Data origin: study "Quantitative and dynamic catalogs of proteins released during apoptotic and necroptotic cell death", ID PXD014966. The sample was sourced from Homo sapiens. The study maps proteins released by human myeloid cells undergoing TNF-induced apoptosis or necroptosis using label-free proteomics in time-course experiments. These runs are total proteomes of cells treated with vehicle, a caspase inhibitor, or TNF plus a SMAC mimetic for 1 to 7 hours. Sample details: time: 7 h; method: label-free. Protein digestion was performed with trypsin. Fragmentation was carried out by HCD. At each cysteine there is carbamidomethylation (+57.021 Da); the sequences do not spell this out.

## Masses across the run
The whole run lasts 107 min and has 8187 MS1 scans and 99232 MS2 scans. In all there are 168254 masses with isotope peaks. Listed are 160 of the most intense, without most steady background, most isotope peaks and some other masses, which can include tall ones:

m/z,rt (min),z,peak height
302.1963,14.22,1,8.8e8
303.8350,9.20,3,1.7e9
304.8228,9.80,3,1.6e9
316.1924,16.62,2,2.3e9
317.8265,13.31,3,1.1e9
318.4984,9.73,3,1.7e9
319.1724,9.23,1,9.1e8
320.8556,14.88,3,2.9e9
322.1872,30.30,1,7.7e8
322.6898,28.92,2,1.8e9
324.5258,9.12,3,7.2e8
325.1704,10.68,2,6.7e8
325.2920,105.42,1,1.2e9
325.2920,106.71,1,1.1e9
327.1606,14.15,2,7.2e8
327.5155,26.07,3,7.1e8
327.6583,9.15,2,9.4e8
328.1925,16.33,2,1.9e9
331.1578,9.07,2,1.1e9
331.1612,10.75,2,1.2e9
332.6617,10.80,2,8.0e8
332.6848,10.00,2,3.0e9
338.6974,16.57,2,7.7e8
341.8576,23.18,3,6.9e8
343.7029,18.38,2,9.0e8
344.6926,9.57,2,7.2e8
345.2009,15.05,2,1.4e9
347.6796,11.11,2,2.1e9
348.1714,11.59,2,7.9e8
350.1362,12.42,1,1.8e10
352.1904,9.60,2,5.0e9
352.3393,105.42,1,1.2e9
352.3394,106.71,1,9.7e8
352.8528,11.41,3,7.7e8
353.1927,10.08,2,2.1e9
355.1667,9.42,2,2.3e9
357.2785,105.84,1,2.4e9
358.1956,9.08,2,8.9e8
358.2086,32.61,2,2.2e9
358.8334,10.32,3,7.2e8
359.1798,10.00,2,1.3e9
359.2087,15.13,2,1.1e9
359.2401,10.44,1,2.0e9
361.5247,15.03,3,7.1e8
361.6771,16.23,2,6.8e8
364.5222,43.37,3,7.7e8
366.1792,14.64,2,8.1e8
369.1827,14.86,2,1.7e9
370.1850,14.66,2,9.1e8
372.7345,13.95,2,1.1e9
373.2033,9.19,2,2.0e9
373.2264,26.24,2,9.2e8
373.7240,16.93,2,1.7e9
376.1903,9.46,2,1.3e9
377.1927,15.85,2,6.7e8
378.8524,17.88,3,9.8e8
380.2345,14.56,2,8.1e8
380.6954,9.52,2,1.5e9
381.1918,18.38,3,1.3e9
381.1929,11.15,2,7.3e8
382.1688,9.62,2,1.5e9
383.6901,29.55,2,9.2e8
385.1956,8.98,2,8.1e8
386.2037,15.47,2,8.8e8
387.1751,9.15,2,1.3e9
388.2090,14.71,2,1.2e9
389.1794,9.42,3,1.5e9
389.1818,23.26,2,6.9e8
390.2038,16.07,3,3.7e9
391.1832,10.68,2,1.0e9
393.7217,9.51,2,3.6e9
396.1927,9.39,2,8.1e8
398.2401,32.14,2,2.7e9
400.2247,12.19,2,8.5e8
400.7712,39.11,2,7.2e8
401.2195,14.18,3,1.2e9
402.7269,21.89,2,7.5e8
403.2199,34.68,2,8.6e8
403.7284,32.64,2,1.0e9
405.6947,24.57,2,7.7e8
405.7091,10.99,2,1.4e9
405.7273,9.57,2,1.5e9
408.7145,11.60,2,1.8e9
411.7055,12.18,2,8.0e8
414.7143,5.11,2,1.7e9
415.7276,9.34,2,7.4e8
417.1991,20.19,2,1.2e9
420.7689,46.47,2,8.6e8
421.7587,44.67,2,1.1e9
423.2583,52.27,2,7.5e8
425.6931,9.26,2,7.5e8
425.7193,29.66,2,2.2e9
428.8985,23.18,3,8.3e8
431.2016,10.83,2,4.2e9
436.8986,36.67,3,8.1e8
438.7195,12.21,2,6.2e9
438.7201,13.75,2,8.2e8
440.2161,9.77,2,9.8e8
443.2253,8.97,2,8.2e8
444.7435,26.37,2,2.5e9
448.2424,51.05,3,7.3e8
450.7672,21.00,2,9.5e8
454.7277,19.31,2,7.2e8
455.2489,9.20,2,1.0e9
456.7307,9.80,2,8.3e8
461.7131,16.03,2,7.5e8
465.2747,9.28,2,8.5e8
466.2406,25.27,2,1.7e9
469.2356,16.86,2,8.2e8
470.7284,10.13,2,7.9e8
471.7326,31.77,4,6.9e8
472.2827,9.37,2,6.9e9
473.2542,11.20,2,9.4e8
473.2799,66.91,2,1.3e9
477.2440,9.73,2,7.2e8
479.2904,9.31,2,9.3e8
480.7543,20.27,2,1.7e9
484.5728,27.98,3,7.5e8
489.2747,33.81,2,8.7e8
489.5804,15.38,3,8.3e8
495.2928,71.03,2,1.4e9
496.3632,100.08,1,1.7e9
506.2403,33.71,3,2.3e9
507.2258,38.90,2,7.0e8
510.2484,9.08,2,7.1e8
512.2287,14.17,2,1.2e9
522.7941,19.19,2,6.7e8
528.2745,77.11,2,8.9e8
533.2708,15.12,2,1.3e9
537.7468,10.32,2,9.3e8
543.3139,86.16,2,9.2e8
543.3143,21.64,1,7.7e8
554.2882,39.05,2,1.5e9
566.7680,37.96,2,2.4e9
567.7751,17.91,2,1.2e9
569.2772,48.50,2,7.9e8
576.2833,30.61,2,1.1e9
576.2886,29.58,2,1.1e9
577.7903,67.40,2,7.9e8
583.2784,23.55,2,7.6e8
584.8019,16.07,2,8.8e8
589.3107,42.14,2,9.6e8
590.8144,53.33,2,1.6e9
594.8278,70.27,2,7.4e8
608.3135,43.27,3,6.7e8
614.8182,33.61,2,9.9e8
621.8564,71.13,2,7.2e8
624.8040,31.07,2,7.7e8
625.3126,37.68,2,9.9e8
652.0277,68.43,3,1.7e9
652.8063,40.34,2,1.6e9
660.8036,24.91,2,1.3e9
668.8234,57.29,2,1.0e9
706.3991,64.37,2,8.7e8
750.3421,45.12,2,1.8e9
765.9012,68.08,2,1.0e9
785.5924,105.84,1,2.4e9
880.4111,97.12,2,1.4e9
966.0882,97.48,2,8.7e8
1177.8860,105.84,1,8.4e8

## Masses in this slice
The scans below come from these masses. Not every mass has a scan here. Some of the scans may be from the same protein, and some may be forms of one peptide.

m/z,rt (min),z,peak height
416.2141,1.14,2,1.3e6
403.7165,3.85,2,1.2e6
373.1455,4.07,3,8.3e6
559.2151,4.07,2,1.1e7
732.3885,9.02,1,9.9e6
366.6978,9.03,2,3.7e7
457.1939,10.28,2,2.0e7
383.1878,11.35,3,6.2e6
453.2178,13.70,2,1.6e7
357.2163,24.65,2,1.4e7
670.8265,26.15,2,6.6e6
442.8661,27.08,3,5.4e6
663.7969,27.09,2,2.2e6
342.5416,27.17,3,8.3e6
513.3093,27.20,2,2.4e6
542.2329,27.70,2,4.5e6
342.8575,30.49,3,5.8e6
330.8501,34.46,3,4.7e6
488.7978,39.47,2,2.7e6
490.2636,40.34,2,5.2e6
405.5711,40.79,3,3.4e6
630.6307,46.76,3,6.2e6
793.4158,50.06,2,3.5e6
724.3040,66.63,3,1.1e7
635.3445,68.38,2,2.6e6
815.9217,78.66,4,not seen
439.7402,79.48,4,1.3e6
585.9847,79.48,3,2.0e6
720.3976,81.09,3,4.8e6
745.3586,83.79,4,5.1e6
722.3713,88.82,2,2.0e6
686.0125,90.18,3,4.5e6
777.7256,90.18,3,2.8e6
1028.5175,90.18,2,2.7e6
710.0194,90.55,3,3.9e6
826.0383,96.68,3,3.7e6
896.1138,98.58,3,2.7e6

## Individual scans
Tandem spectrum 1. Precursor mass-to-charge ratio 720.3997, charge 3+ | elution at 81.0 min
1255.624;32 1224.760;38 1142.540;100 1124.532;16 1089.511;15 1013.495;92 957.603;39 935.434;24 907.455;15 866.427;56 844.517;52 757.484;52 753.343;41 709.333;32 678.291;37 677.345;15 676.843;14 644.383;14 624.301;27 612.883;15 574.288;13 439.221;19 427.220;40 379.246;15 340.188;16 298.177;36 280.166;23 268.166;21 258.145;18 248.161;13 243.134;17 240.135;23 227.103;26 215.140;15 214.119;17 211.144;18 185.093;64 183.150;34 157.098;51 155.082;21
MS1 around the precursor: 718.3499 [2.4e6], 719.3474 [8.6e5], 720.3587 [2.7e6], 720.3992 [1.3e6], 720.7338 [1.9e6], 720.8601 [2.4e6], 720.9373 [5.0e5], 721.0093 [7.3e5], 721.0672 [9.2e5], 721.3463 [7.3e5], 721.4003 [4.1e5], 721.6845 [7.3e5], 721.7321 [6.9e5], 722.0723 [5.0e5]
Peptide: KEPPPCPEPGILSPSIVLTK
Est. probability: 0.90
Protein: Phosphatidylinositol 3,4,5-trisphosphate 5-phosphatase 1 (INPP5D, Q92835)
Peak labels:
- 248.161: y2
- 757.484: y7
- 379.246: y7++
- 844.517: y8
- 957.603: y9
- 1224.760: y12
- 612.883: y12++
- 258.145: b2
- 709.333: b6
- 935.434: b8
- 1089.511: b10
- 240.135: b2-H2O
- 268.166: internal PGI
- 280.166: internal LSP-H2O
- 298.177: internal LSP
- 678.291: internal PPPCPE

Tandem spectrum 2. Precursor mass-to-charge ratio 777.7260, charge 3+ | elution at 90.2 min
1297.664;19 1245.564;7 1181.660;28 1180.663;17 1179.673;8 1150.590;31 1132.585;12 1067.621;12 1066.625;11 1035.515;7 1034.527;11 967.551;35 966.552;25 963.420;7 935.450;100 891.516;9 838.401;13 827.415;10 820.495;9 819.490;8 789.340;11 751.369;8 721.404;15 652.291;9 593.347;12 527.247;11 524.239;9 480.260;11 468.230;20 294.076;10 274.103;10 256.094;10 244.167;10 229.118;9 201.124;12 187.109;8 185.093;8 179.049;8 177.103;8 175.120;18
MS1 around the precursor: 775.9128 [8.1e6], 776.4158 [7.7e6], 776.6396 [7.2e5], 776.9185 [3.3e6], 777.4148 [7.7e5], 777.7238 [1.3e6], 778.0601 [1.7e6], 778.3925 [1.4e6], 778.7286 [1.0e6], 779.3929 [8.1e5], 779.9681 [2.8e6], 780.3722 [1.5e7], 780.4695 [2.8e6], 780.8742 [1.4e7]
Peptide: HTLQLQGLDSGFVPSVQDFDK
Est. probability: 0.99
Protein: Oxysterol-binding protein-related protein 9 (OSBPL9, Q96SU4)
Peak labels:
- 524.239: y4
- 652.291: y5
- 751.369: y6
- 838.401: y7
- 935.450: y8
- 468.230: y8++
- 1034.527: y9
- 480.260: b4
- 593.347: b5
- 721.404: b6
- 891.516: b8
- 1150.590: b11
- 1297.664: b12
- 1035.515: b19++
- 1132.585: b11-H2O
- 185.093: internal PS
- 187.109: internal SV
- 201.124: internal LD-CO
- 229.118: internal LD
- 527.247: internal PSVQD

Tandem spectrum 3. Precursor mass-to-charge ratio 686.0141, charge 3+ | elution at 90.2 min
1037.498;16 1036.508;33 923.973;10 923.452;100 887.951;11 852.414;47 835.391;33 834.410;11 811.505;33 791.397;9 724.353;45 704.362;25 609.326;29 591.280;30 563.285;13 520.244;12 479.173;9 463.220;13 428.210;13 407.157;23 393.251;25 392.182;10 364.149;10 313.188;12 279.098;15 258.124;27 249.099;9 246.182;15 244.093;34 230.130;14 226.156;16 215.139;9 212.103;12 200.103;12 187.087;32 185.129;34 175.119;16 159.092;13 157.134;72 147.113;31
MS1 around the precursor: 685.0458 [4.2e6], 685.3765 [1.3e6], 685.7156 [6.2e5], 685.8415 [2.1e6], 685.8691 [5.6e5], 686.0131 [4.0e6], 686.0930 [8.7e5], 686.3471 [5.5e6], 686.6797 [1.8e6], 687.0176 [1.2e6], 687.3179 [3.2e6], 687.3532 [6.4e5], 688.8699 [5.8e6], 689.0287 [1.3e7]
Peptide: AIQDYLSTQLAQDSEFVK
Est. probability: 0.99
Protein: Phosphatidylinositol 3,4,5-trisphosphate 5-phosphatase 1 (INPP5D, Q92835)
Peak labels:
- 147.113: y1
- 246.182: y2
- 393.251: y3
- 609.326: y5
- 724.353: y6
- 852.414: y7
- 923.452: y8
- 185.129: b2
- 313.188: b3
- 591.280: b5
- 704.362: b6
- 791.397: b7
- 834.410: y7-H2O
- 835.391: y7-NH3
- 157.134: a2
- 563.285: a5
- 200.103: internal AQ
- 244.093: internal QD
- 279.098: internal DY
- 364.149: internal SEF
- 392.182: internal DYL
- 407.157: internal QDY
- 463.220: internal SEFV
- 520.244: internal IQDY

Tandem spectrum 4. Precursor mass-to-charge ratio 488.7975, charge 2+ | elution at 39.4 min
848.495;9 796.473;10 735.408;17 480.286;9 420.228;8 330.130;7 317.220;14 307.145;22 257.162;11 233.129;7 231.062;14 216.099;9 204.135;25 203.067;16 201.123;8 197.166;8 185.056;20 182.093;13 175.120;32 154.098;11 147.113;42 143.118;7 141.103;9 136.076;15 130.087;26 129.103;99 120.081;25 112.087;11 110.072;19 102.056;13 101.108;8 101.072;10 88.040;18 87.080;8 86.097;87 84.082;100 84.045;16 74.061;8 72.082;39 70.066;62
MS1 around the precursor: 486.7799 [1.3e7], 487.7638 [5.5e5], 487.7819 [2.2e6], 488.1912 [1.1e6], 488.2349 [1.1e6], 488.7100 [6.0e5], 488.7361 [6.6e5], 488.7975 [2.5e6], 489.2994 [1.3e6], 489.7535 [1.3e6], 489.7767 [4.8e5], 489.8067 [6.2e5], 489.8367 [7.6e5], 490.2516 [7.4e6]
Peptide: KLTTLLCK
Est. probability: 0.99
Protein: Phosphatidylinositol 3,4,5-trisphosphate 5-phosphatase 1 (INPP5D, Q92835)
Peak labels:
- 147.113: y1
- 307.145: y2
- 420.228: y3
- 735.408: y6
- 848.495: y7
- 129.103: y1-H2O
- 130.087: y1-NH3
- 101.108: a1
- 480.286: precursor-NH3++
- 74.061: imm(T)
- 84.082: imm(K-NH3)
- 86.097: imm(L/I)

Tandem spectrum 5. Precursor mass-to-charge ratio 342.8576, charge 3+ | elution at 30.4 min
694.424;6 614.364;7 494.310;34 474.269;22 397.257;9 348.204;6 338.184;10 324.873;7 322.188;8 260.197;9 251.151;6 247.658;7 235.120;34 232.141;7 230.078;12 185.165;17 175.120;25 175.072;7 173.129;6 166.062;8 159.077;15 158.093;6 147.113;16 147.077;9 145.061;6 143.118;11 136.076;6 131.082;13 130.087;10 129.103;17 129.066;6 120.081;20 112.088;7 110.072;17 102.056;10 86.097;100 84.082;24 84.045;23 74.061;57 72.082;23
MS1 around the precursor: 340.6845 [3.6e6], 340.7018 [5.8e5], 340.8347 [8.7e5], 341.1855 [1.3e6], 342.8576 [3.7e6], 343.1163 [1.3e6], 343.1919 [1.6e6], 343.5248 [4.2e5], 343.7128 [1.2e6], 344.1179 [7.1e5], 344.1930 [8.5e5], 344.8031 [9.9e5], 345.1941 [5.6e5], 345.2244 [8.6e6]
Peptide: TGSSSLPHLK
Est. probability: 0.99
Protein: Phosphatidylinositol 3,4,5-trisphosphate 5-phosphatase 1 (INPP5D, Q92835)
Peak labels:
- 147.113: y1
- 74.061: y1++
- 260.197: y2
- 397.257: y3
- 494.310: y4
- 247.658: y4++
- 694.424: y6
- 159.077: b2
- 129.103: y1-H2O
- 130.087: y1-NH3
- 131.082: a2
- 145.061: internal GS
- 147.077: internal SS-CO
- 175.072: internal SS
- 235.120: internal PH
- 251.151: internal HL
- 348.204: internal LPH
- 84.082: imm(K-NH3)
- 86.097: imm(L/I)
- 110.072: imm(H)

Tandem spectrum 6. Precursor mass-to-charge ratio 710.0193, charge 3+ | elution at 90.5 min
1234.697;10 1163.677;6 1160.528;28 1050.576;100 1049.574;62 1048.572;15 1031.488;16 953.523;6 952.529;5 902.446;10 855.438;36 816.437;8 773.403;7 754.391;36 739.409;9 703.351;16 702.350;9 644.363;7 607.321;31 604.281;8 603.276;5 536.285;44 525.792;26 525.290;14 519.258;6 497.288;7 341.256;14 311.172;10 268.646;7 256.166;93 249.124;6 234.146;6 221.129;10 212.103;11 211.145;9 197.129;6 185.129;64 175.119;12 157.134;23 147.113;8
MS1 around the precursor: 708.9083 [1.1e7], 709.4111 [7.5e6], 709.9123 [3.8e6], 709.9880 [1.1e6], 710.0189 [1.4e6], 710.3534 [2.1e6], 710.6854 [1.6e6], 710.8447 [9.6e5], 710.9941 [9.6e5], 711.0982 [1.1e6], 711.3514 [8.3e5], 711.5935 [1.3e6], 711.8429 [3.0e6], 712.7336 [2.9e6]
Peptide: VFLHFEEEEITFAPTYR
Est. probability: 0.99
Protein: Phosphatidylinositol 3,4,5-trisphosphate 5-phosphatase 1 (INPP5D, Q92835)
Peak labels:
- 175.119: y1
- 536.285: y4
- 268.646: y4++
- 607.321: y5
- 754.391: y6
- 855.438: y7
- 497.288: b4
- 644.363: b5
- 773.403: b6
- 902.446: b7
- 1031.488: b8
- 1160.528: b9
- 519.258: y4-NH3

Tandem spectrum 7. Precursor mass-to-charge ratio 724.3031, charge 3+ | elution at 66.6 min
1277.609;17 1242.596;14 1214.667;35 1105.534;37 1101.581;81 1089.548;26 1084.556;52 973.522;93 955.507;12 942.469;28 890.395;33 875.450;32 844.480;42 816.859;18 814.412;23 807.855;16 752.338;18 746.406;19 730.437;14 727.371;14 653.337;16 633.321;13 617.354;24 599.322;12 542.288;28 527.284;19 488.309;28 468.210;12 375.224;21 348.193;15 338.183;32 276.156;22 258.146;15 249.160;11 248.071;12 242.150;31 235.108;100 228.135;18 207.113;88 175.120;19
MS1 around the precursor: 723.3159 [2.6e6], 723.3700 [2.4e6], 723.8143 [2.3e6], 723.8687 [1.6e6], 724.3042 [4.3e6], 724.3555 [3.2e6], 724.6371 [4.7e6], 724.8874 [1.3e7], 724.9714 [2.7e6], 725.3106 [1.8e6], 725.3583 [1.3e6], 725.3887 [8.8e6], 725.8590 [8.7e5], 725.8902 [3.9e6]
Peptide: GSSCFECTHYQSFLEYR
Est. probability: 0.99
Protein: Catechol O-methyltransferase (COMT, P21964)
Peak labels:
- 175.120: y1
- 338.183: y2
- 727.371: y5
- 814.412: y6
- 942.469: y7
- 1105.534: y8
- 1242.596: y9
- 752.338: y11++
- 816.859: y12++
- 890.395: y13++
- 807.855: y12-H2O++
- 348.193: internal SFL
Further peaks fit a co-eluting peptide: VAGMDVELTVEER (2+, m/z 724.36): b3 228.135, y5 633.321, y6 746.406, y7 875.450, y9 1089.548, y11 1277.609

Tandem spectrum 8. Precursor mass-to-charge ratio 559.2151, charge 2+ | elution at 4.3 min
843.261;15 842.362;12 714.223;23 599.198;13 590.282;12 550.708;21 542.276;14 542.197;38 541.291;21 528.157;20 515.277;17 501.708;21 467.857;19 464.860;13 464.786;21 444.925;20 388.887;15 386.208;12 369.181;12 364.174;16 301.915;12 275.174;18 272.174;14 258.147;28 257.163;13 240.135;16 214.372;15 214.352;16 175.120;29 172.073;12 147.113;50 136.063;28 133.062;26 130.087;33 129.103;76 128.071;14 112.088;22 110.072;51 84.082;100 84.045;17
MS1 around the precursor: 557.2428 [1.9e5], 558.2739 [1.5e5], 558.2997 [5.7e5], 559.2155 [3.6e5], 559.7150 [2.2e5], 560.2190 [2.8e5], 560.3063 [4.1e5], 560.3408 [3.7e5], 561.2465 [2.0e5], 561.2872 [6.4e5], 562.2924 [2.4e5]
Peptide: DCDHADEQK
Est. probability: 0.99
Protein: CCHC-type zinc finger nucleic acid binding protein (CNBP, P62633)
Peak labels:
- 147.113: y1
- 275.174: y2
- 590.282: y5
- 364.174: y6++
- 842.362: y7
- 501.708: y8++
- 528.157: b4
- 599.198: b5
- 714.223: b6
- 843.261: b7
- 129.103: y1-H2O
- 130.087: y1-NH3
- 257.163: y2-H2O
- 258.147: y2-NH3
- 386.208: y3-H2O
- 550.708: precursor-NH3++
- 84.045: imm(E-H2O)
- 84.082: imm(K-NH3)
- 110.072: imm(H)

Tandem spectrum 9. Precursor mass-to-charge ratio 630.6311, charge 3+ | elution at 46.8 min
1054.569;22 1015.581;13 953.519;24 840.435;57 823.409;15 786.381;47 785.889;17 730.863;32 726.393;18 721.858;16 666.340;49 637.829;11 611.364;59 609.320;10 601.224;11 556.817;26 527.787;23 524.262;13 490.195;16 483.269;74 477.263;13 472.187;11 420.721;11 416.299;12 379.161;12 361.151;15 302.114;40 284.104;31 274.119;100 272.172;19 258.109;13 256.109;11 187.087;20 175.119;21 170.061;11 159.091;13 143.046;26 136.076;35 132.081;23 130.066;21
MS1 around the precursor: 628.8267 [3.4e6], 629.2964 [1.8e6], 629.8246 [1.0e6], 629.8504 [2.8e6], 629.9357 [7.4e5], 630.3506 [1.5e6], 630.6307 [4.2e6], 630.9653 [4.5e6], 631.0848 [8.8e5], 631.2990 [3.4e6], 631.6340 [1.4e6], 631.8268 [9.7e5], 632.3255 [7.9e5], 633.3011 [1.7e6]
Peptide: DWQEGGYTINDKPNPR
Est. probability: 0.99
Protein: Long-chain-fatty-acid--CoA ligase 4 (ACSL4, O60488)
Peak labels:
- 175.119: y1
- 272.172: y2
- 483.269: y4
- 611.364: y5
- 726.393: y6
- 840.435: y7
- 420.721: y7++
- 953.519: y8
- 477.263: y8++
- 1054.569: y9
- 527.787: y9++
- 609.320: y10++
- 637.829: y11++
- 666.340: y12++
- 730.863: y13++
- 302.114: b2
- 823.409: y7-NH3
- 721.858: y13-H2O++
- 785.889: y14-H2O++
- 786.381: y14-NH3++
- 284.104: b2-H2O
- 274.119: a2
- 258.109: internal QE
- 379.161: internal GGYT
- 136.076: imm(Y)
- 159.091: imm(W)

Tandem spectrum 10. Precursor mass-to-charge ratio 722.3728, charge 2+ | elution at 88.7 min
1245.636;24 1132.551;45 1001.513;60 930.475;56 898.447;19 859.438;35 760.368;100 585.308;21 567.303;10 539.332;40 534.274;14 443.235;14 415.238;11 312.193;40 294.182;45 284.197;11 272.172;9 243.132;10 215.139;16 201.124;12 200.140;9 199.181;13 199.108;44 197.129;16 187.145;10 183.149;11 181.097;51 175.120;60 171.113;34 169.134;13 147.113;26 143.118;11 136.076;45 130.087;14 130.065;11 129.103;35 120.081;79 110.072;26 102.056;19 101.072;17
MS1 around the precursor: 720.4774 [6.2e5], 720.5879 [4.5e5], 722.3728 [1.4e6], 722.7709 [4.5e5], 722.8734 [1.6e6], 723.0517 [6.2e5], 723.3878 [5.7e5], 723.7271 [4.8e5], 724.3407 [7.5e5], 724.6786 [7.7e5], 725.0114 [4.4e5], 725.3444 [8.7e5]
Peptide: PTLMAAVPEIMDR
Est. probability: 0.99
Protein: Long-chain-fatty-acid--CoA ligase 4 (ACSL4, O60488) (or a close relative)
Peak labels:
- 175.120: y1
- 534.274: y4
- 760.368: y6
- 859.438: y7
- 930.475: y8
- 1001.513: y9
- 1132.551: y10
- 1245.636: y11
- 199.108: b2
- 312.193: b3
- 443.235: b4
- 585.308: b6
- 181.097: b2-H2O
- 294.182: b3-H2O
- 567.303: b6-H2O
- 171.113: a2
- 284.197: a3
- 415.238: a4
- 169.134: internal VP-CO
- 187.145: internal TL-CO
- 197.129: internal VP
- 215.139: internal TL
- 102.056: imm(E)

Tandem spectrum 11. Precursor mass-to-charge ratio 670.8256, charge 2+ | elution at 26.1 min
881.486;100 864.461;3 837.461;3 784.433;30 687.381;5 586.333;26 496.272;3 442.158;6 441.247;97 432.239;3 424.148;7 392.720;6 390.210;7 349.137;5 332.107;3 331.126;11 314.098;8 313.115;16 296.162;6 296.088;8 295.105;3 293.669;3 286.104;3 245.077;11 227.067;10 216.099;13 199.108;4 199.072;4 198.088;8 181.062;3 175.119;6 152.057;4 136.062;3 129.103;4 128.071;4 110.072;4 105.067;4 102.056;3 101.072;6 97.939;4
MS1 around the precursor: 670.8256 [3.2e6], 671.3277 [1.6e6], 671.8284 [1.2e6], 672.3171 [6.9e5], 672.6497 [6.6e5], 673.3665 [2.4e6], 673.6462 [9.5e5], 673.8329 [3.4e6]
Peptide: EDSQPPTPVSQR
Est. probability: 0.99
Protein: Zinc finger protein ubi-d4 (DPF2, Q92785)
Peak labels:
- 175.119: y1
- 390.210: y3
- 586.333: y5
- 687.381: y6
- 784.433: y7
- 392.720: y7++
- 881.486: y8
- 441.247: y8++
- 245.077: b2
- 332.107: b3
- 864.461: y8-NH3
- 432.239: y8-H2O++
- 496.272: y9-H2O++
- 227.067: b2-H2O
- 314.098: b3-H2O
- 442.158: b4-H2O
- 102.056: a1
- 198.088: internal SQ-H2O
- 199.108: internal PT
- 216.099: internal SQ
- 296.162: internal PPT
- 313.115: internal DSQ-H2O
- 331.126: internal DSQ
- 101.072: imm(Q)

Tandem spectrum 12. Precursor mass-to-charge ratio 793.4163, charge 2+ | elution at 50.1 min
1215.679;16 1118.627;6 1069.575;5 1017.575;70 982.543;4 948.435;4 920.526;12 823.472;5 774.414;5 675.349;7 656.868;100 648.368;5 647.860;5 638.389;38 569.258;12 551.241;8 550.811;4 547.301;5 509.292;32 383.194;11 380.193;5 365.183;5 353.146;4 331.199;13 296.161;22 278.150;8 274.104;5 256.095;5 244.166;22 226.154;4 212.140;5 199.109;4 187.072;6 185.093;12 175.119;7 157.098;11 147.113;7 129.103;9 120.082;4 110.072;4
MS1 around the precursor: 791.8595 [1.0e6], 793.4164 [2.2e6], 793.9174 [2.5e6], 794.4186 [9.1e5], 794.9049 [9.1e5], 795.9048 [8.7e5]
Peptide: GESPPTPPGQPPISPK
Est. probability: 0.99
Protein: Phosphatidylinositol 3,4,5-trisphosphate 5-phosphatase 1 (INPP5D, Q92835)
Peak labels:
- 147.113: y1
- 244.166: y2
- 331.199: y3
- 638.389: y6
- 823.472: y8
- 920.526: y9
- 1017.575: y10
- 509.292: y10++
- 1118.627: y11
- 1215.679: y12
- 656.868: y13++
- 187.072: b2
- 274.104: b3
- 569.258: b6
- 129.103: y1-H2O
- 226.154: y2-H2O
- 550.811: y11-H2O++
- 647.860: y13-H2O++
- 256.095: b3-H2O
- 353.146: b4-H2O
- 157.098: internal SP-CO
- 185.093: internal SP
- 199.109: internal PT
- 278.150: internal PPT-H2O
- 296.161: internal PPT
- 380.193: internal PPGQ
- 383.194: internal SPPT

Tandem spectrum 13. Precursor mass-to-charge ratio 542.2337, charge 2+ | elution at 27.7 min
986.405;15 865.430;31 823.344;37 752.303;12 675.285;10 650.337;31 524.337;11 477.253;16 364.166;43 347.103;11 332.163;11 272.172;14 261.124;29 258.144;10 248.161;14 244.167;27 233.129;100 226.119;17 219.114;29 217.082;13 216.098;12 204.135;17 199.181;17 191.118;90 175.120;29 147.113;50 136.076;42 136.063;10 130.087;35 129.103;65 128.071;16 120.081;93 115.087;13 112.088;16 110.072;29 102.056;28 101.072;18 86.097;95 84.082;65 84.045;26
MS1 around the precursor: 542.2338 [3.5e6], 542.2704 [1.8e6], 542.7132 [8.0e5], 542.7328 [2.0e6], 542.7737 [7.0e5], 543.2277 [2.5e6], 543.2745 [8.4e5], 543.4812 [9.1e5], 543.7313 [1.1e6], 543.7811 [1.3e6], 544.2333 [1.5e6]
Peptide: PYACDICGK
Est. probability: 0.80
Alternatives: PYACEVCGK (0.10); PYACVECGK (0.05)
The evidence is split between these peptides.
Protein: Zinc finger protein ubi-d4 (DPF2, Q92785), if the peptide is right
Peak labels for the leading candidate:
- 147.113: y1
- 204.135: y2
- 364.166: y3
- 477.253: y4
- 752.303: y6
- 823.344: y7
- 986.405: y8
- 261.124: b2
- 332.163: b3
- 129.103: y1-H2O
- 130.087: y1-NH3
- 233.129: a2
- 347.103: internal ACD
- 84.082: imm(K-NH3)
- 86.097: imm(L/I)
- 136.076: imm(Y)

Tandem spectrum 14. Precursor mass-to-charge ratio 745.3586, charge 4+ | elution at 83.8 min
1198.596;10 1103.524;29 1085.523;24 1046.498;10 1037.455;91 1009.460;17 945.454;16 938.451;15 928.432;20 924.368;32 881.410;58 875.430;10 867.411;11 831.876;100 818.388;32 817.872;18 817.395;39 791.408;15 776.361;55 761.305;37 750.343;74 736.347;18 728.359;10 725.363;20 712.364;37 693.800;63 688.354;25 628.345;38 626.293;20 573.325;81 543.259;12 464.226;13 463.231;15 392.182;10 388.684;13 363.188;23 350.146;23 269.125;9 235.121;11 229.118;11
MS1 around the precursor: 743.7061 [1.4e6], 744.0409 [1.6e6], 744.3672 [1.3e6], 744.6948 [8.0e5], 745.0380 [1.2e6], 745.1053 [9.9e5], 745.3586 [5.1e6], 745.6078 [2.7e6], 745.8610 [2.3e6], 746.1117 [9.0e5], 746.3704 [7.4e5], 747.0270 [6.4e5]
Peptide: TRDDSADYIPHDIYVIGTQEDPLSEK at M+1
Est. probability: 0.99
Protein: Phosphatidylinositol 3,4,5-trisphosphate 5-phosphatase 1 (INPP5D, Q92835)
Peak labels:
- 363.188: y3
- 573.325: y5
- 688.354: y6
- 817.395: y7
- 945.454: y8
- 1046.498: y9
- 1103.524: y10
- 761.305: b7
- 924.368: b8
- 1037.455: b9
- 693.800: b12++
- 750.343: b13++
- 831.876: b14++
- 881.410: b15++
- 928.432: y8-NH3
- 464.226: y8-H2O++
- 543.259: y10-H2O++
- 1198.596: y11-H2O
- 1009.460: a9
- 229.118: internal DI
- 235.121: internal PH
- 350.146: internal PHD
- 392.182: internal DYI
- 463.231: internal IPHD
- 626.293: internal PHDIY
- 725.363: internal PHDIYV

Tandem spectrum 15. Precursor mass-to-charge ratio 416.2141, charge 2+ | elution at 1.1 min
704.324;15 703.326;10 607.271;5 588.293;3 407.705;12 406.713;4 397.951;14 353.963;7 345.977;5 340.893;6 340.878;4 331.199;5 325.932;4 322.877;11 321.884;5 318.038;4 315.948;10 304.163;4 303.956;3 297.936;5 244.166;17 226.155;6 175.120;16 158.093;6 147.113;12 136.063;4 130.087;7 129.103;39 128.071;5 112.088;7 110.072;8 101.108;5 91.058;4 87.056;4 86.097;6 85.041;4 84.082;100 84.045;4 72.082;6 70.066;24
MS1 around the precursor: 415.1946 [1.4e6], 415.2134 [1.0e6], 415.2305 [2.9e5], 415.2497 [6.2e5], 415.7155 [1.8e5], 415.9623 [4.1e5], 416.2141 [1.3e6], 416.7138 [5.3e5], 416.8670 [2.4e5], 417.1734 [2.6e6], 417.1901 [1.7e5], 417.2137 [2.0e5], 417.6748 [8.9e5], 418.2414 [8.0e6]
Peptide: KDQESPK
Est. probability: 0.99
Protein: Phosphatidylinositol 3,4,5-trisphosphate 5-phosphatase 1 (INPP5D, Q92835)
Peak labels:
- 147.113: y1
- 244.166: y2
- 331.199: y3
- 703.326: y6
- 129.103: y1-H2O
- 130.087: y1-NH3
- 226.155: y2-H2O
- 101.108: a1
- 407.705: precursor-NH3++
- 70.066: imm(P)
- 84.045: imm(E-H2O)
- 84.082: imm(K-NH3)

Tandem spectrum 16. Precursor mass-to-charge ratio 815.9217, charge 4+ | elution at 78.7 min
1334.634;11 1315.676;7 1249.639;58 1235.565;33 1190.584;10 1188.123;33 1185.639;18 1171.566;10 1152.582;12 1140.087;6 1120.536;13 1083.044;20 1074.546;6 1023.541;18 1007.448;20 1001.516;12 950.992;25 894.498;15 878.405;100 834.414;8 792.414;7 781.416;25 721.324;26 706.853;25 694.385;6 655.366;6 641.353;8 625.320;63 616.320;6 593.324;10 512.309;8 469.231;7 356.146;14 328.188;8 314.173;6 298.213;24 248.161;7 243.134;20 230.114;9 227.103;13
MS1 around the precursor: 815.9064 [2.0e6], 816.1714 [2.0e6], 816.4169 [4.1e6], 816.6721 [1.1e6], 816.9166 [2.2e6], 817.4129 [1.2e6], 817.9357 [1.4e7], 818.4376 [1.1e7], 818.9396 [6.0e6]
Peptide: LEATETQLPIYTPLTHHGELTGHFQGEIK
Est. probability: 0.90
Protein: Phosphatidylinositol 3,4,5-trisphosphate 5-phosphatase 1 (INPP5D, Q92835)
Peak labels:
- 1315.676: y12
- 950.992: y17++
- 1001.516: y18++
- 1083.044: y19++
- 1188.123: y21++
- 792.414: y21+++
- 243.134: b2
- 314.173: b3
Further peaks fit a co-eluting peptide: AILVDLEPGTM[Oxidation]DSVR (2+, m/z 816.42): b3 298.213, b5 512.309, y8 878.405, y9 1007.448, y10 1120.536, y11 1235.565, y12 1334.634

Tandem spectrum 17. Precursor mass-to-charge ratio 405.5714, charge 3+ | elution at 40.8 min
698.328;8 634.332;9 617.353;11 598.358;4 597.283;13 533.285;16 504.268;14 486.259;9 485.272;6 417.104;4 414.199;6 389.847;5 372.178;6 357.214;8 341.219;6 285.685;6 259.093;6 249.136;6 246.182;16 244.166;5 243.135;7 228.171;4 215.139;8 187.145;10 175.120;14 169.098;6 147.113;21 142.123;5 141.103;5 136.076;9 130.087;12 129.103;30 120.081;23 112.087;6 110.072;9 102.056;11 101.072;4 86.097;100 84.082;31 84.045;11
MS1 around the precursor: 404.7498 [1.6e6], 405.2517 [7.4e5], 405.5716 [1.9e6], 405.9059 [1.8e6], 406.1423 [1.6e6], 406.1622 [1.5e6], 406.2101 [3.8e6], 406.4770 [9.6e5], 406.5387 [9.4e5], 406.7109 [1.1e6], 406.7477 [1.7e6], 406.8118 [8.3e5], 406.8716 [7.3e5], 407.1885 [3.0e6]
Peptide: VKQELLEEVK
Est. probability: 0.99
Protein: Vasodilator-stimulated phosphoprotein (VASP, P50552)
Peak labels:
- 147.113: y1
- 246.182: y2
- 504.268: y4
- 617.353: y5
- 228.171: b2
- 485.272: b4
- 598.358: b5
- 129.103: y1-H2O
- 130.087: y1-NH3
- 357.214: y3-H2O
- 486.259: y4-H2O
- 215.139: internal EL-CO
- 243.135: internal EL
- 259.093: internal EE
- 372.178: internal LEE
- 84.045: imm(E-H2O)
- 84.082: imm(K-NH3)
- 86.097: imm(L/I)
- 101.072: imm(Q)
- 102.056: imm(E)

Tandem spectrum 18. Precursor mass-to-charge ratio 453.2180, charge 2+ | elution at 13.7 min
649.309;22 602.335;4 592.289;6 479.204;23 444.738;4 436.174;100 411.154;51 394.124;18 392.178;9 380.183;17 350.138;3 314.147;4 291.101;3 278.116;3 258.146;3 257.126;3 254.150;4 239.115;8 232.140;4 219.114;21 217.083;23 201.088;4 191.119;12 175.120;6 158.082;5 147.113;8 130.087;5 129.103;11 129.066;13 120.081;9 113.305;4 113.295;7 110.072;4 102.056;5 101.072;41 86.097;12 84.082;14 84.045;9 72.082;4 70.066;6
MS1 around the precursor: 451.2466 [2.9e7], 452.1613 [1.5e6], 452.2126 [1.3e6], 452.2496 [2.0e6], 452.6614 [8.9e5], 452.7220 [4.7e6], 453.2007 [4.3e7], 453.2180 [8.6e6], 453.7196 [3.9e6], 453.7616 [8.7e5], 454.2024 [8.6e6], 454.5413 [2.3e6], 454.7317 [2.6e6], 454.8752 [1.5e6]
Peptide: GAQGISCGR
Est. probability: 0.99
Protein: Enhancer of mRNA-decapping protein 3 (EDC3, Q96F86)
Peak labels:
- 175.120: y1
- 232.140: y2
- 479.204: y4
- 592.289: y5
- 649.309: y6
- 129.066: b2
- 257.126: b3
- 314.147: b4
- 380.183: y7-H2O++
- 239.115: b3-H2O
- 101.072: a2
- 258.146: internal GIS
- 84.045: imm(Q-NH3)
- 86.097: imm(L/I)

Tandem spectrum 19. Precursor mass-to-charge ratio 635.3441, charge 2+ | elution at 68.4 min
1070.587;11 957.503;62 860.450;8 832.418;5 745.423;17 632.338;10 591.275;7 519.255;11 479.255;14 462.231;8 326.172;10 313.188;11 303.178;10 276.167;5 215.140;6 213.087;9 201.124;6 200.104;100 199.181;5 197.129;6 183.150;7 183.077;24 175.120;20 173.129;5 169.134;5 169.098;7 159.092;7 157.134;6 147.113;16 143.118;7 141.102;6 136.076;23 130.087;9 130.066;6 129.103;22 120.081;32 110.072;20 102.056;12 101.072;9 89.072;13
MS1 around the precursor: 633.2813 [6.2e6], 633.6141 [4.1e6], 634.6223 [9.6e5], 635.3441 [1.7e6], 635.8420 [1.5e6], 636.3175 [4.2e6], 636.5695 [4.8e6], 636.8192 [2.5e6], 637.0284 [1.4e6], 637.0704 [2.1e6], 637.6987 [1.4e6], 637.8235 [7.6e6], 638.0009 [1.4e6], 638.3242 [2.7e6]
Peptide: AQLPDLLSEQR
Est. probability: 0.99
Protein: Rab GTPase-binding effector protein 2 (RABEP2, Q9H5N1)
Peak labels:
- 175.120: y1
- 303.178: y2
- 519.255: y4
- 632.338: y5
- 745.423: y6
- 860.450: y7
- 957.503: y8
- 479.255: y8++
- 1070.587: y9
- 200.104: b2
- 313.188: b3
- 183.077: b2-NH3
- 173.129: internal LS-CO
- 201.124: internal LS
- 213.087: internal PD
- 326.172: internal LPD
- 101.072: imm(Q)
- 102.056: imm(E)

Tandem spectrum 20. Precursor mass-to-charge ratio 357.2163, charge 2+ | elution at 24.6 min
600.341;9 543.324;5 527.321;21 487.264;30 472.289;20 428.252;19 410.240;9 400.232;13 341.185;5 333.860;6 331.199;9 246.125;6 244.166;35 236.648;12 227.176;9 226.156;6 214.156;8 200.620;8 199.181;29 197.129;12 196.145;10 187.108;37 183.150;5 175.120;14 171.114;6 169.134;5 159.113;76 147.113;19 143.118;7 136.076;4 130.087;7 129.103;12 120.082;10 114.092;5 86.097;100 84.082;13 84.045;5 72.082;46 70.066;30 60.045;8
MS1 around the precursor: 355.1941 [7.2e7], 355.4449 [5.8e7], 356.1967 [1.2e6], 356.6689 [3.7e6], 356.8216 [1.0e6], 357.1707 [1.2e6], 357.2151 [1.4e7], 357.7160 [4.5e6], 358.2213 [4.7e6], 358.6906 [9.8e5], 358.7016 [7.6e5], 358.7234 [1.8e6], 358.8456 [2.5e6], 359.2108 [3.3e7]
Peptide: LLSPGAR
Est. probability: 0.55
Alternatives: other (0.45)
Protein: Catechol O-methyltransferase (COMT, P21964), if the peptide is right
Peak labels:
- 175.120: y1
- 400.232: y4
- 200.620: y4++
- 487.264: y5
- 227.176: b2
- 199.181: a2
- 60.045: imm(S)
- 70.066: imm(P)
- 86.097: imm(L/I)

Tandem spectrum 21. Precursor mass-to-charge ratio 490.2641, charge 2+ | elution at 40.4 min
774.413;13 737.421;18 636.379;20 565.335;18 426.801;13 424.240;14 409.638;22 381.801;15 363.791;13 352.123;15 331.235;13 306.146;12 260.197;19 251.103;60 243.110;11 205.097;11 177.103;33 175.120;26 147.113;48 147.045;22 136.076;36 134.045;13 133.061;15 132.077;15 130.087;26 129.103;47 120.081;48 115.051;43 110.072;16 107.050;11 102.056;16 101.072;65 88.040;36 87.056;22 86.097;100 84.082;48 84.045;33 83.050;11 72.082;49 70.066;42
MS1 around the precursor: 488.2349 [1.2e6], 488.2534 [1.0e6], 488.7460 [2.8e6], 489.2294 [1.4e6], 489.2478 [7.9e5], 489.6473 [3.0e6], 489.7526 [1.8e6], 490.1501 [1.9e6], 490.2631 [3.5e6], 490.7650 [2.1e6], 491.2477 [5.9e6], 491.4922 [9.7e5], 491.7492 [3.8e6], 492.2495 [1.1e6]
Peptide: GGQTASFALK
Est. probability: 0.99
Protein: GTP-binding protein 1 (GTPBP1, O00178)
Peak labels:
- 147.113: y1
- 260.197: y2
- 331.235: y3
- 565.335: y5
- 636.379: y6
- 737.421: y7
- 115.051: b2
- 243.110: b3
- 129.103: y1-H2O
- 130.087: y1-NH3
- 424.240: y8-H2O++
- 87.056: a2
- 306.146: internal ASF
- 84.045: imm(Q-NH3)
- 84.082: imm(K-NH3)
- 86.097: imm(L/I)
- 101.072: imm(Q)
- 120.081: imm(F)

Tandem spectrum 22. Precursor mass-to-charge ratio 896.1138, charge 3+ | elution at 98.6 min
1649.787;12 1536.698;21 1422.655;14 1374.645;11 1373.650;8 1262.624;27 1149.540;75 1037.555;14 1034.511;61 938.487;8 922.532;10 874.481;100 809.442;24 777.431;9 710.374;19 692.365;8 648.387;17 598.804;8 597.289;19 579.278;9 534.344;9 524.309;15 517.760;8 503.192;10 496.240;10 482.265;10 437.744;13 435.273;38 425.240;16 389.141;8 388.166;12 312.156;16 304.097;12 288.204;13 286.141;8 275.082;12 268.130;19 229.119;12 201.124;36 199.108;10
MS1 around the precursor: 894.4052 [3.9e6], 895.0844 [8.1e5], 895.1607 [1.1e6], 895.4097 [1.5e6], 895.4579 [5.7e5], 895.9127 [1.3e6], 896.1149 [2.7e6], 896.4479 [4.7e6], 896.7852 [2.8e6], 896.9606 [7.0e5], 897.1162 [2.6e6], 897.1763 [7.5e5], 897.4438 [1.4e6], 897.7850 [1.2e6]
Peptide: DLPTSPVDLVINCLDCPENVFLR
Est. probability: 0.99
Protein: Enhancer of mRNA-decapping protein 3 (EDC3, Q96F86)
Peak labels:
- 288.204: y2
- 435.273: y3
- 534.344: y4
- 648.387: y5
- 777.431: y6
- 874.481: y7
- 437.744: y7++
- 1034.511: y8
- 517.760: y8++
- 1149.540: y9
- 1262.624: y10
- 1422.655: y11
- 1536.698: y12
- 1649.787: y13
- 229.119: b2
- 710.374: b7
- 938.487: b9
- 1037.555: b10
- 496.240: b5-H2O
- 692.365: b7-H2O
- 201.124: a2
- 199.108: internal PT
- 268.130: internal PTS-H2O
- 275.082: internal NC
- 286.141: internal PTS
- 312.156: internal PVD
- 388.166: internal INC
- 425.240: internal PVDL
- 482.265: internal PTSPV
- 503.192: internal NCLD
- 524.309: internal PVDLV
- 597.289: internal PTSPVD

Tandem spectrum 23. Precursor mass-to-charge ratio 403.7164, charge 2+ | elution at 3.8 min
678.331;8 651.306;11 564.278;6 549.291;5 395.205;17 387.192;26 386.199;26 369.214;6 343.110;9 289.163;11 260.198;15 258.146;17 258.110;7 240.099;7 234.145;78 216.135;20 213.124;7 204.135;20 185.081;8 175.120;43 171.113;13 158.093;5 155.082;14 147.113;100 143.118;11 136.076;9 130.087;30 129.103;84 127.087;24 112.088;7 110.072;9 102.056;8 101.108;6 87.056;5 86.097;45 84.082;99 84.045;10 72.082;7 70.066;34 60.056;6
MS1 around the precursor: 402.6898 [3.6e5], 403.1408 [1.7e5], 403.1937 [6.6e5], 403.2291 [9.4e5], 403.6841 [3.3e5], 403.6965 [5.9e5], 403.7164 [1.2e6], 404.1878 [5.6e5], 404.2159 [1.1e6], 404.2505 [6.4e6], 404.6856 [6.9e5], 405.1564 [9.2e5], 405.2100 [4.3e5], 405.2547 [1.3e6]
Peptide: KEDVTSK
Est. probability: 0.95
Protein: Anillin (ANLN, Q9NQW6)
Peak labels:
- 147.113: y1
- 234.145: y2
- 549.291: y5
- 678.331: y6
- 258.146: b2
- 129.103: y1-H2O
- 130.087: y1-NH3
- 216.135: y2-H2O
- 101.108: a1
- 395.205: precursor-NH3++
- 72.082: imm(V)
- 84.045: imm(E-H2O)
- 84.082: imm(K-NH3)
- 102.056: imm(E)

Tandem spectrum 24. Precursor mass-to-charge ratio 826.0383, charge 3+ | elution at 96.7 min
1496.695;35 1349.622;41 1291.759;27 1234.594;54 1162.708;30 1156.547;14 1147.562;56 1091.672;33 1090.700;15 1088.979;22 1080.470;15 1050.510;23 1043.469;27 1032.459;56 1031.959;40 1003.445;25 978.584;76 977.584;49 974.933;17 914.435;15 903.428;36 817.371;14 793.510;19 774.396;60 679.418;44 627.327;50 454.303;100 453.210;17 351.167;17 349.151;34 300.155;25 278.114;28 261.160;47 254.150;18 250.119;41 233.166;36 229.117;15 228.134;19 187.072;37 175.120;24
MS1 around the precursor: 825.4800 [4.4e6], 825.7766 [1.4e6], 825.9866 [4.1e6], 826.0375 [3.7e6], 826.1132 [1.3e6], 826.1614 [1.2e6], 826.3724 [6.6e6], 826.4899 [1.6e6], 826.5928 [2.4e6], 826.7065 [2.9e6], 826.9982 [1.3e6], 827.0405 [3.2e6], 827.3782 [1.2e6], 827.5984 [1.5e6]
Peptide: EGLNGGGGGGSHFDSPFEFGFTFR
Est. probability: 0.99
Protein: DnaJ homolog subfamily B member 6 (DNAJB6, O75190)
Peak labels:
- 175.120: y1
- 627.327: y5
- 774.396: y6
- 1050.510: y8
- 1147.562: y9
- 1234.594: y10
- 1349.622: y11
- 1496.695: y12
- 817.371: y13++
- 974.933: y18++
- 1003.445: y19++
- 1031.959: y20++
- 1088.979: y21++
- 187.072: b2
- 300.155: b3
- 1080.470: y21-NH3++
- 453.210: b5-H2O
- 228.134: internal LN
- 1032.459: y20++ isotope

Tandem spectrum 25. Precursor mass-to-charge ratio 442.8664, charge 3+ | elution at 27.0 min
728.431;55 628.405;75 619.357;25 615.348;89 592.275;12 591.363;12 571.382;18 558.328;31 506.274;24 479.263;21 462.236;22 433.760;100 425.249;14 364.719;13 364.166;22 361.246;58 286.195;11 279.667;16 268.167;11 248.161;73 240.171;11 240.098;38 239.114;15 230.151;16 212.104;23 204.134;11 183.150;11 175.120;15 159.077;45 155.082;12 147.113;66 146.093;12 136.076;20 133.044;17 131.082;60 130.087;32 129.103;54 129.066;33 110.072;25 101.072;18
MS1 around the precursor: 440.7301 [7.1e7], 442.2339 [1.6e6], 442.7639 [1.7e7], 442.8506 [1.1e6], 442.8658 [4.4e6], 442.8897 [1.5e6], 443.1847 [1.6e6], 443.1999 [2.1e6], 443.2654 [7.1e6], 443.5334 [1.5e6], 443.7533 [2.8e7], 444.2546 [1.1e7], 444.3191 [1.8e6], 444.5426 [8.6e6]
Peptide: DKPYACDICGK
Est. probability: 0.90
Protein: Zinc finger protein ubi-d4 (DPF2, Q92785)
Peak labels:
- 147.113: y1
- 204.134: y2
- 364.166: y3
- 592.275: y5
- 129.103: y1-H2O
- 130.087: y1-NH3
- 133.044: imm(C(cam))
- 136.076: imm(Y)

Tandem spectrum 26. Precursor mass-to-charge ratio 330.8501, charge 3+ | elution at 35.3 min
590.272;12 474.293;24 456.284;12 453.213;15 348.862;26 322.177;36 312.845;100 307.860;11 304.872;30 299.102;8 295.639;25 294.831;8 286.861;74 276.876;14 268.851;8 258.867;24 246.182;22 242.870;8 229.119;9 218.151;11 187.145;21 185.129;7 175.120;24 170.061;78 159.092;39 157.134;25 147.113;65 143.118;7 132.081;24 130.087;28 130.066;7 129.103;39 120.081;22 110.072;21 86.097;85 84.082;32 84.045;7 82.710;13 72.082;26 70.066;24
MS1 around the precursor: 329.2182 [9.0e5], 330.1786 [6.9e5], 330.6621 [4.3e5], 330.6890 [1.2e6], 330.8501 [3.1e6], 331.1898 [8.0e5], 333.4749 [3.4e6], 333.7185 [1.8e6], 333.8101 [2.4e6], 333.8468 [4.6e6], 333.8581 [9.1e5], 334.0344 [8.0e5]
Peptide: SQLM[Oxidation]NLIR
Est. probability: 0.35
Alternatives: LMDAAELVK at M+1 (0.15); other (0.50)
The evidence is split between these peptides.
Protein: Immediate early response 3-interacting protein 1 (IER3IP1, Q9Y5U9), if the peptide is right
Peak labels for the leading candidate:
- 175.120: y1
- 590.272: b5
- 84.045: imm(Q-NH3)
- 86.097: imm(L/I)

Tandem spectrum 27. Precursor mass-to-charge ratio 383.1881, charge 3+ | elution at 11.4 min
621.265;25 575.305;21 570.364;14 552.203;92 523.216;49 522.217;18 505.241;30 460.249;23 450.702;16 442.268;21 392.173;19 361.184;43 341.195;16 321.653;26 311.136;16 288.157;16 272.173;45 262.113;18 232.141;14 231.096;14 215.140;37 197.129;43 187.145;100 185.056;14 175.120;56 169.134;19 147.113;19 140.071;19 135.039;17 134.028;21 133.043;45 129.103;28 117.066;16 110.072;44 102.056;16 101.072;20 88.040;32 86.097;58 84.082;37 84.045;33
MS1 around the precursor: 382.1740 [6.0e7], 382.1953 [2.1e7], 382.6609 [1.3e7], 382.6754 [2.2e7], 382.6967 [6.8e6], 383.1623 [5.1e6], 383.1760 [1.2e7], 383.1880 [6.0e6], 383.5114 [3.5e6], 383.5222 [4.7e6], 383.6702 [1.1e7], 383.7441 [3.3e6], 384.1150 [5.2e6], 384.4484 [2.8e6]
Peptide: DNTELPHHGK
Est. probability: 0.90
Protein: Phosphatidylinositol 3,4,5-trisphosphate 5-phosphatase 1 (INPP5D, Q92835)
Peak labels:
- 147.113: y1
- 341.195: y3
- 575.305: y5
- 288.157: y5++
- 129.103: y1-H2O
- 88.040: a1
- 84.045: imm(E-H2O)
- 84.082: imm(K-NH3)
- 86.097: imm(L/I)
- 102.056: imm(E)
- 110.072: imm(H)

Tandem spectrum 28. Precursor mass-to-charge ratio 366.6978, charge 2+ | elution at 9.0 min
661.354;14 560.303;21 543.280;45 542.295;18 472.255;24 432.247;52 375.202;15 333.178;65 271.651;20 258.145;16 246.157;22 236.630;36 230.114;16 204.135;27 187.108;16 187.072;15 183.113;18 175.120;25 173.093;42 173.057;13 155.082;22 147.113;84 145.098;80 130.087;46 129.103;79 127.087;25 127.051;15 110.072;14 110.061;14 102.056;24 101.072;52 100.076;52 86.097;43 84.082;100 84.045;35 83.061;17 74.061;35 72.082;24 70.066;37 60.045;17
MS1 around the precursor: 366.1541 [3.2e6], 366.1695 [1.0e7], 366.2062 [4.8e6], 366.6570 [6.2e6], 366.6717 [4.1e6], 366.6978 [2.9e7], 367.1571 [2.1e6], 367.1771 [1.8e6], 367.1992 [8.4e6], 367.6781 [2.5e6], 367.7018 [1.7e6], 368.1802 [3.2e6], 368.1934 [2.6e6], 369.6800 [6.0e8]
Peptide: ATQVGEK
Est. probability: 0.99
Protein: Vasodilator-stimulated phosphoprotein (VASP, P50552)
Peak labels:
- 147.113: y1
- 333.178: y3
- 432.247: y4
- 560.303: y5
- 661.354: y6
- 173.093: b2
- 129.103: y1-H2O
- 130.087: y1-NH3
- 258.145: y2-H2O
- 542.295: y5-H2O
- 543.280: y5-NH3
- 271.651: y5-H2O++
- 155.082: b2-H2O
- 145.098: a2
- 187.072: internal GE
- 230.114: internal TQ
- 72.082: imm(V)
- 74.061: imm(T)
- 84.045: imm(E-H2O)
- 84.082: imm(K-NH3)
- 101.072: imm(Q)
- 102.056: imm(E)

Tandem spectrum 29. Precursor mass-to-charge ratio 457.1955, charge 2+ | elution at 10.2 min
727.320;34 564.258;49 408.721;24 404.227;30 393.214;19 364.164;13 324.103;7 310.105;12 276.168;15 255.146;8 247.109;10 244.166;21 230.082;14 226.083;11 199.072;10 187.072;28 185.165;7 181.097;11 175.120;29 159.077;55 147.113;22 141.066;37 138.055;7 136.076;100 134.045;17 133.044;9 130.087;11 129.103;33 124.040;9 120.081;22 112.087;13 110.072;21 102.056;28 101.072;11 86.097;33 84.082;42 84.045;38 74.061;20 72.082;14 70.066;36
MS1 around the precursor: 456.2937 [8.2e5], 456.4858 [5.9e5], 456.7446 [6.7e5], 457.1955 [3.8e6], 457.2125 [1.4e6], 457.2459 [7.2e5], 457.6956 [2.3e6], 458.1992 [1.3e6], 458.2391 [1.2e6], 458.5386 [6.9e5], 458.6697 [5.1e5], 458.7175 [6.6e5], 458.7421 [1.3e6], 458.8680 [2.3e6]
Peptide: GEYCQTR
Est. probability: 0.99
Protein: E3 ubiquitin-protein ligase RING1 (RING1, Q06587)
Peak labels:
- 175.120: y1
- 276.168: y2
- 404.227: y3
- 564.258: y4
- 727.320: y5
- 364.164: y5++
- 187.072: b2
- 159.077: a2
- 74.061: imm(T)
- 84.045: imm(E-H2O)
- 101.072: imm(Q)
- 102.056: imm(E)
- 112.087: imm(R-NH3)
- 133.044: imm(C(cam))
- 136.076: imm(Y)

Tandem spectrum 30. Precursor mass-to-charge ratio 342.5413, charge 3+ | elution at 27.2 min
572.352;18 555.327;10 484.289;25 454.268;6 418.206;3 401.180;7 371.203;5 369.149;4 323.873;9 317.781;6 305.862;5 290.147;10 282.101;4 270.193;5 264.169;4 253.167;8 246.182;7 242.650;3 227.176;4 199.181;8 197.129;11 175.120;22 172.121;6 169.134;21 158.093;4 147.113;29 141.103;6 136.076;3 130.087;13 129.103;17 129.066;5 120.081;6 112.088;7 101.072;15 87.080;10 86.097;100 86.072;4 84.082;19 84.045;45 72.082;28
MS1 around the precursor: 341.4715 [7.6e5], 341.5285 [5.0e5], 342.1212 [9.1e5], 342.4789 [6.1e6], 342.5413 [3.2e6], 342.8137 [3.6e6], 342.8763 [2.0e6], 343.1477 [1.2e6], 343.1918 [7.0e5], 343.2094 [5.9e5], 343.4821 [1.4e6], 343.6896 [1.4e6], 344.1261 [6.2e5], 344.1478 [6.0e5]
Peptide: IRVDAQPVK
Est. probability: 0.99
Protein: Deoxyhypusine synthase (DHPS, P49366)
Peak labels:
- 147.113: y1
- 246.182: y2
- 172.121: y3++
- 270.193: b2
- 484.289: b4
- 242.650: b4++
- 555.327: b5
- 129.103: y1-H2O
- 130.087: y1-NH3
- 454.268: y4-NH3
- 253.167: b2-NH3
- 169.134: internal PV-CO
- 197.129: internal PV
- 371.203: internal RVD
- 72.082: imm(V)
- 84.045: imm(Q-NH3)
- 84.082: imm(K-NH3)
- 86.097: imm(L/I)
- 101.072: imm(Q)
- 112.088: imm(R-NH3)

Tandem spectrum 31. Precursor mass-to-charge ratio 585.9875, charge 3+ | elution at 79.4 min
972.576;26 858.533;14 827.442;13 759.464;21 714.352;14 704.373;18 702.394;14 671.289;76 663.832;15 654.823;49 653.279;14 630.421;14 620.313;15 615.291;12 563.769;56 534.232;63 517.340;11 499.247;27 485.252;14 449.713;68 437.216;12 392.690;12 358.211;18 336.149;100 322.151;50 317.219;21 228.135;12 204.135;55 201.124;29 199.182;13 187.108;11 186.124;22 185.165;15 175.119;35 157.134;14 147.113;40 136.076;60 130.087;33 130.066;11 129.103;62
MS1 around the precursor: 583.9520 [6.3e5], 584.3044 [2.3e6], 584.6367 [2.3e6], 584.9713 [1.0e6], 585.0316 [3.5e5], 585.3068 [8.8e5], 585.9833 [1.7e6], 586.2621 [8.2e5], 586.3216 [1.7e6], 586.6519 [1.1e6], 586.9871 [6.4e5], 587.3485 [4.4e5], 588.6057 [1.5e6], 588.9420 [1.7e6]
Peptide: RDFN[Deamidated]HINVELSLLGK
Est. probability: 0.98
Protein: Large ribosomal subunit protein uL6 (RPL9, P32969)
Peak labels:
- 147.113: y1
- 204.135: y2
- 317.219: y3
- 517.340: y5
- 630.421: y6
- 759.464: y7
- 858.533: y8
- 972.576: y9
- 534.232: b4
- 671.289: b5
- 336.149: b5++
- 392.690: b6++
- 449.713: b7++
- 499.247: b8++
- 563.769: b9++
- 620.313: b10++
- 663.832: b11++
- 129.103: y1-H2O
- 130.087: y1-NH3
- 186.124: y2-H2O
- 187.108: y2-NH3
- 653.279: b5-H2O
- 654.823: b11-H2O++
- 201.124: internal LS
- 228.135: internal IN

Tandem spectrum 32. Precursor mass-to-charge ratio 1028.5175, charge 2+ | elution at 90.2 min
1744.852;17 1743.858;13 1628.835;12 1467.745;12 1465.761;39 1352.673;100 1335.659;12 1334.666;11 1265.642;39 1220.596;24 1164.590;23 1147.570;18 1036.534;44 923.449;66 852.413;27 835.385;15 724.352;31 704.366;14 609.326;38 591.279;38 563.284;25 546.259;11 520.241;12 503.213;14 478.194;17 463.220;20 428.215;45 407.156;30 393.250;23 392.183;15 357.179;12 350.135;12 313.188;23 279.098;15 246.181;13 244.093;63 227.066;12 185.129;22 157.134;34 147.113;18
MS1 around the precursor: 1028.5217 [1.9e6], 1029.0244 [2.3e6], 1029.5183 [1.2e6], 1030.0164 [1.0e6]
The same neutral mass as scan 3, at another charge and at about the same time. The peaks in common include that scan's b6, y1, y2, y3, y5, y6, y7 and y8.
Peptide: AIQDYLSTQLAQDSEFVK
Est. probability: 0.99
Protein: Phosphatidylinositol 3,4,5-trisphosphate 5-phosphatase 1 (INPP5D, Q92835)
Peak labels:
- 147.113: y1
- 246.181: y2
- 393.250: y3
- 609.326: y5
- 724.352: y6
- 852.413: y7
- 923.449: y8
- 1036.534: y9
- 1164.590: y10
- 1265.642: y11
- 1352.673: y12
- 1465.761: y13
- 1628.835: y14
- 1743.858: y15
- 185.129: b2
- 313.188: b3
- 428.215: b4
- 591.279: b5
- 704.366: b6
- 835.385: y7-NH3
- 1147.570: y10-NH3
- 1334.666: y12-H2O
- 157.134: a2
- 563.284: a5
- 244.093: internal QD
- 279.098: internal DY
- 357.179: internal IQD
- 392.183: internal DYL
- 407.156: internal QDY
- 463.220: internal SEFV
- 520.241: internal IQDY
- 1335.659: y12-H2O isotope
- 1744.852: y15 isotope

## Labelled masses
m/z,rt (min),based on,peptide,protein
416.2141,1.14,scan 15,KDQESPK,INPP5D
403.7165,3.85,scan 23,KEDVTSK,ANLN
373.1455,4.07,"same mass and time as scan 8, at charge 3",DCDHADEQK,CNBP
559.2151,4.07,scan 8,DCDHADEQK,CNBP
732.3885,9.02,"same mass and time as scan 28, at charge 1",ATQVGEK,VASP
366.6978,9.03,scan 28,ATQVGEK,VASP
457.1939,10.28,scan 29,GEYCQTR,RING1
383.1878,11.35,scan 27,DNTELPHHGK,INPP5D
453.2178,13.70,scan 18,GAQGISCGR,EDC3
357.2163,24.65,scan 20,LLSPGAR (uncertain),"COMT, if the peptide is right"
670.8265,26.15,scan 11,EDSQPPTPVSQR,DPF2
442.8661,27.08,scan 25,DKPYACDICGK,DPF2
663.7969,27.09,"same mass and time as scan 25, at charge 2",DKPYACDICGK,DPF2
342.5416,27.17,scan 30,IRVDAQPVK,DHPS
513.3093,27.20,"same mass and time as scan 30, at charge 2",IRVDAQPVK,DHPS
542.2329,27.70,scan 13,PYACDICGK (uncertain),"DPF2, if the peptide is right"
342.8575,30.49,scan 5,TGSSSLPHLK,INPP5D
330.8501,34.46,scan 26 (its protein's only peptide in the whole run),SQLM[Oxidation]NLIR (only a guess),"IER3IP1, if the peptide is right (rests on one peptide)"
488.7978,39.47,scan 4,KLTTLLCK,INPP5D
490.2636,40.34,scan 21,GGQTASFALK,GTPBP1
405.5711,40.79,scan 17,VKQELLEEVK,VASP
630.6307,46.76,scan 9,DWQEGGYTINDKPNPR,ACSL4
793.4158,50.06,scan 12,GESPPTPPGQPPISPK,INPP5D
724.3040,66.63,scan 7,GSSCFECTHYQSFLEYR,COMT
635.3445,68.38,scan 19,AQLPDLLSEQR,RABEP2
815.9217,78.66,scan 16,LEATETQLPIYTPLTHHGELTGHFQGEIK,INPP5D
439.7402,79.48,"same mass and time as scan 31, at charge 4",RDFN[Deamidated]HINVELSLLGK,RPL9
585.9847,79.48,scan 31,RDFN[Deamidated]HINVELSLLGK,RPL9
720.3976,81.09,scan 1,KEPPPCPEPGILSPSIVLTK,INPP5D
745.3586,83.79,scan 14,TRDDSADYIPHDIYVIGTQEDPLSEK at M+1,INPP5D
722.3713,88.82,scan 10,PTLMAAVPEIMDR,ACSL4 (or a close relative)
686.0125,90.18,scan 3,AIQDYLSTQLAQDSEFVK,INPP5D
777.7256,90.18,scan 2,HTLQLQGLDSGFVPSVQDFDK,OSBPL9
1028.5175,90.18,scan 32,AIQDYLSTQLAQDSEFVK,INPP5D
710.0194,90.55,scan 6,VFLHFEEEEITFAPTYR,INPP5D
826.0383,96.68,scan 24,EGLNGGGGGGSHFDSPFEFGFTFR,DNAJB6
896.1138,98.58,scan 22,DLPTSPVDLVINCLDCPENVFLR,EDC3

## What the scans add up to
- Scans 1, 3, 4, 5, 6, 12, 14, 15, 16, 27 and 32: 10 peptides of Phosphatidylinositol 3,4,5-trisphosphate 5-phosphatase 1 (INPP5D, Q92835). These scans cover residues 183-218, 434-459, 629-645, 824-852, 958-973, 1035-1041, 1045-1064 and 1163-1172 of its 1189 residues.
- Scans 9 and 10: 2 peptides of Long-chain-fatty-acid--CoA ligase 4 (ACSL4, O60488). These scans cover residues 368-380 and 501-516 of its 711 residues. 1 of the peptides could also come from a close relative.
- Scans 11 and 25: 2 peptides of Zinc finger protein ubi-d4 (DPF2, Q92785). These scans cover residues 206-216 and 242-253 of its 391 residues. Scan 13 may belong here too.
- Scans 17 and 28: 2 peptides of Vasodilator-stimulated phosphoprotein (VASP, P50552). These scans cover residues 277-283 and 347-356 of its 380 residues.
- Scans 18 and 22: 2 peptides of Enhancer of mRNA-decapping protein 3 (EDC3, Q96F86). These scans cover residues 347-355 and 398-420 of its 508 residues.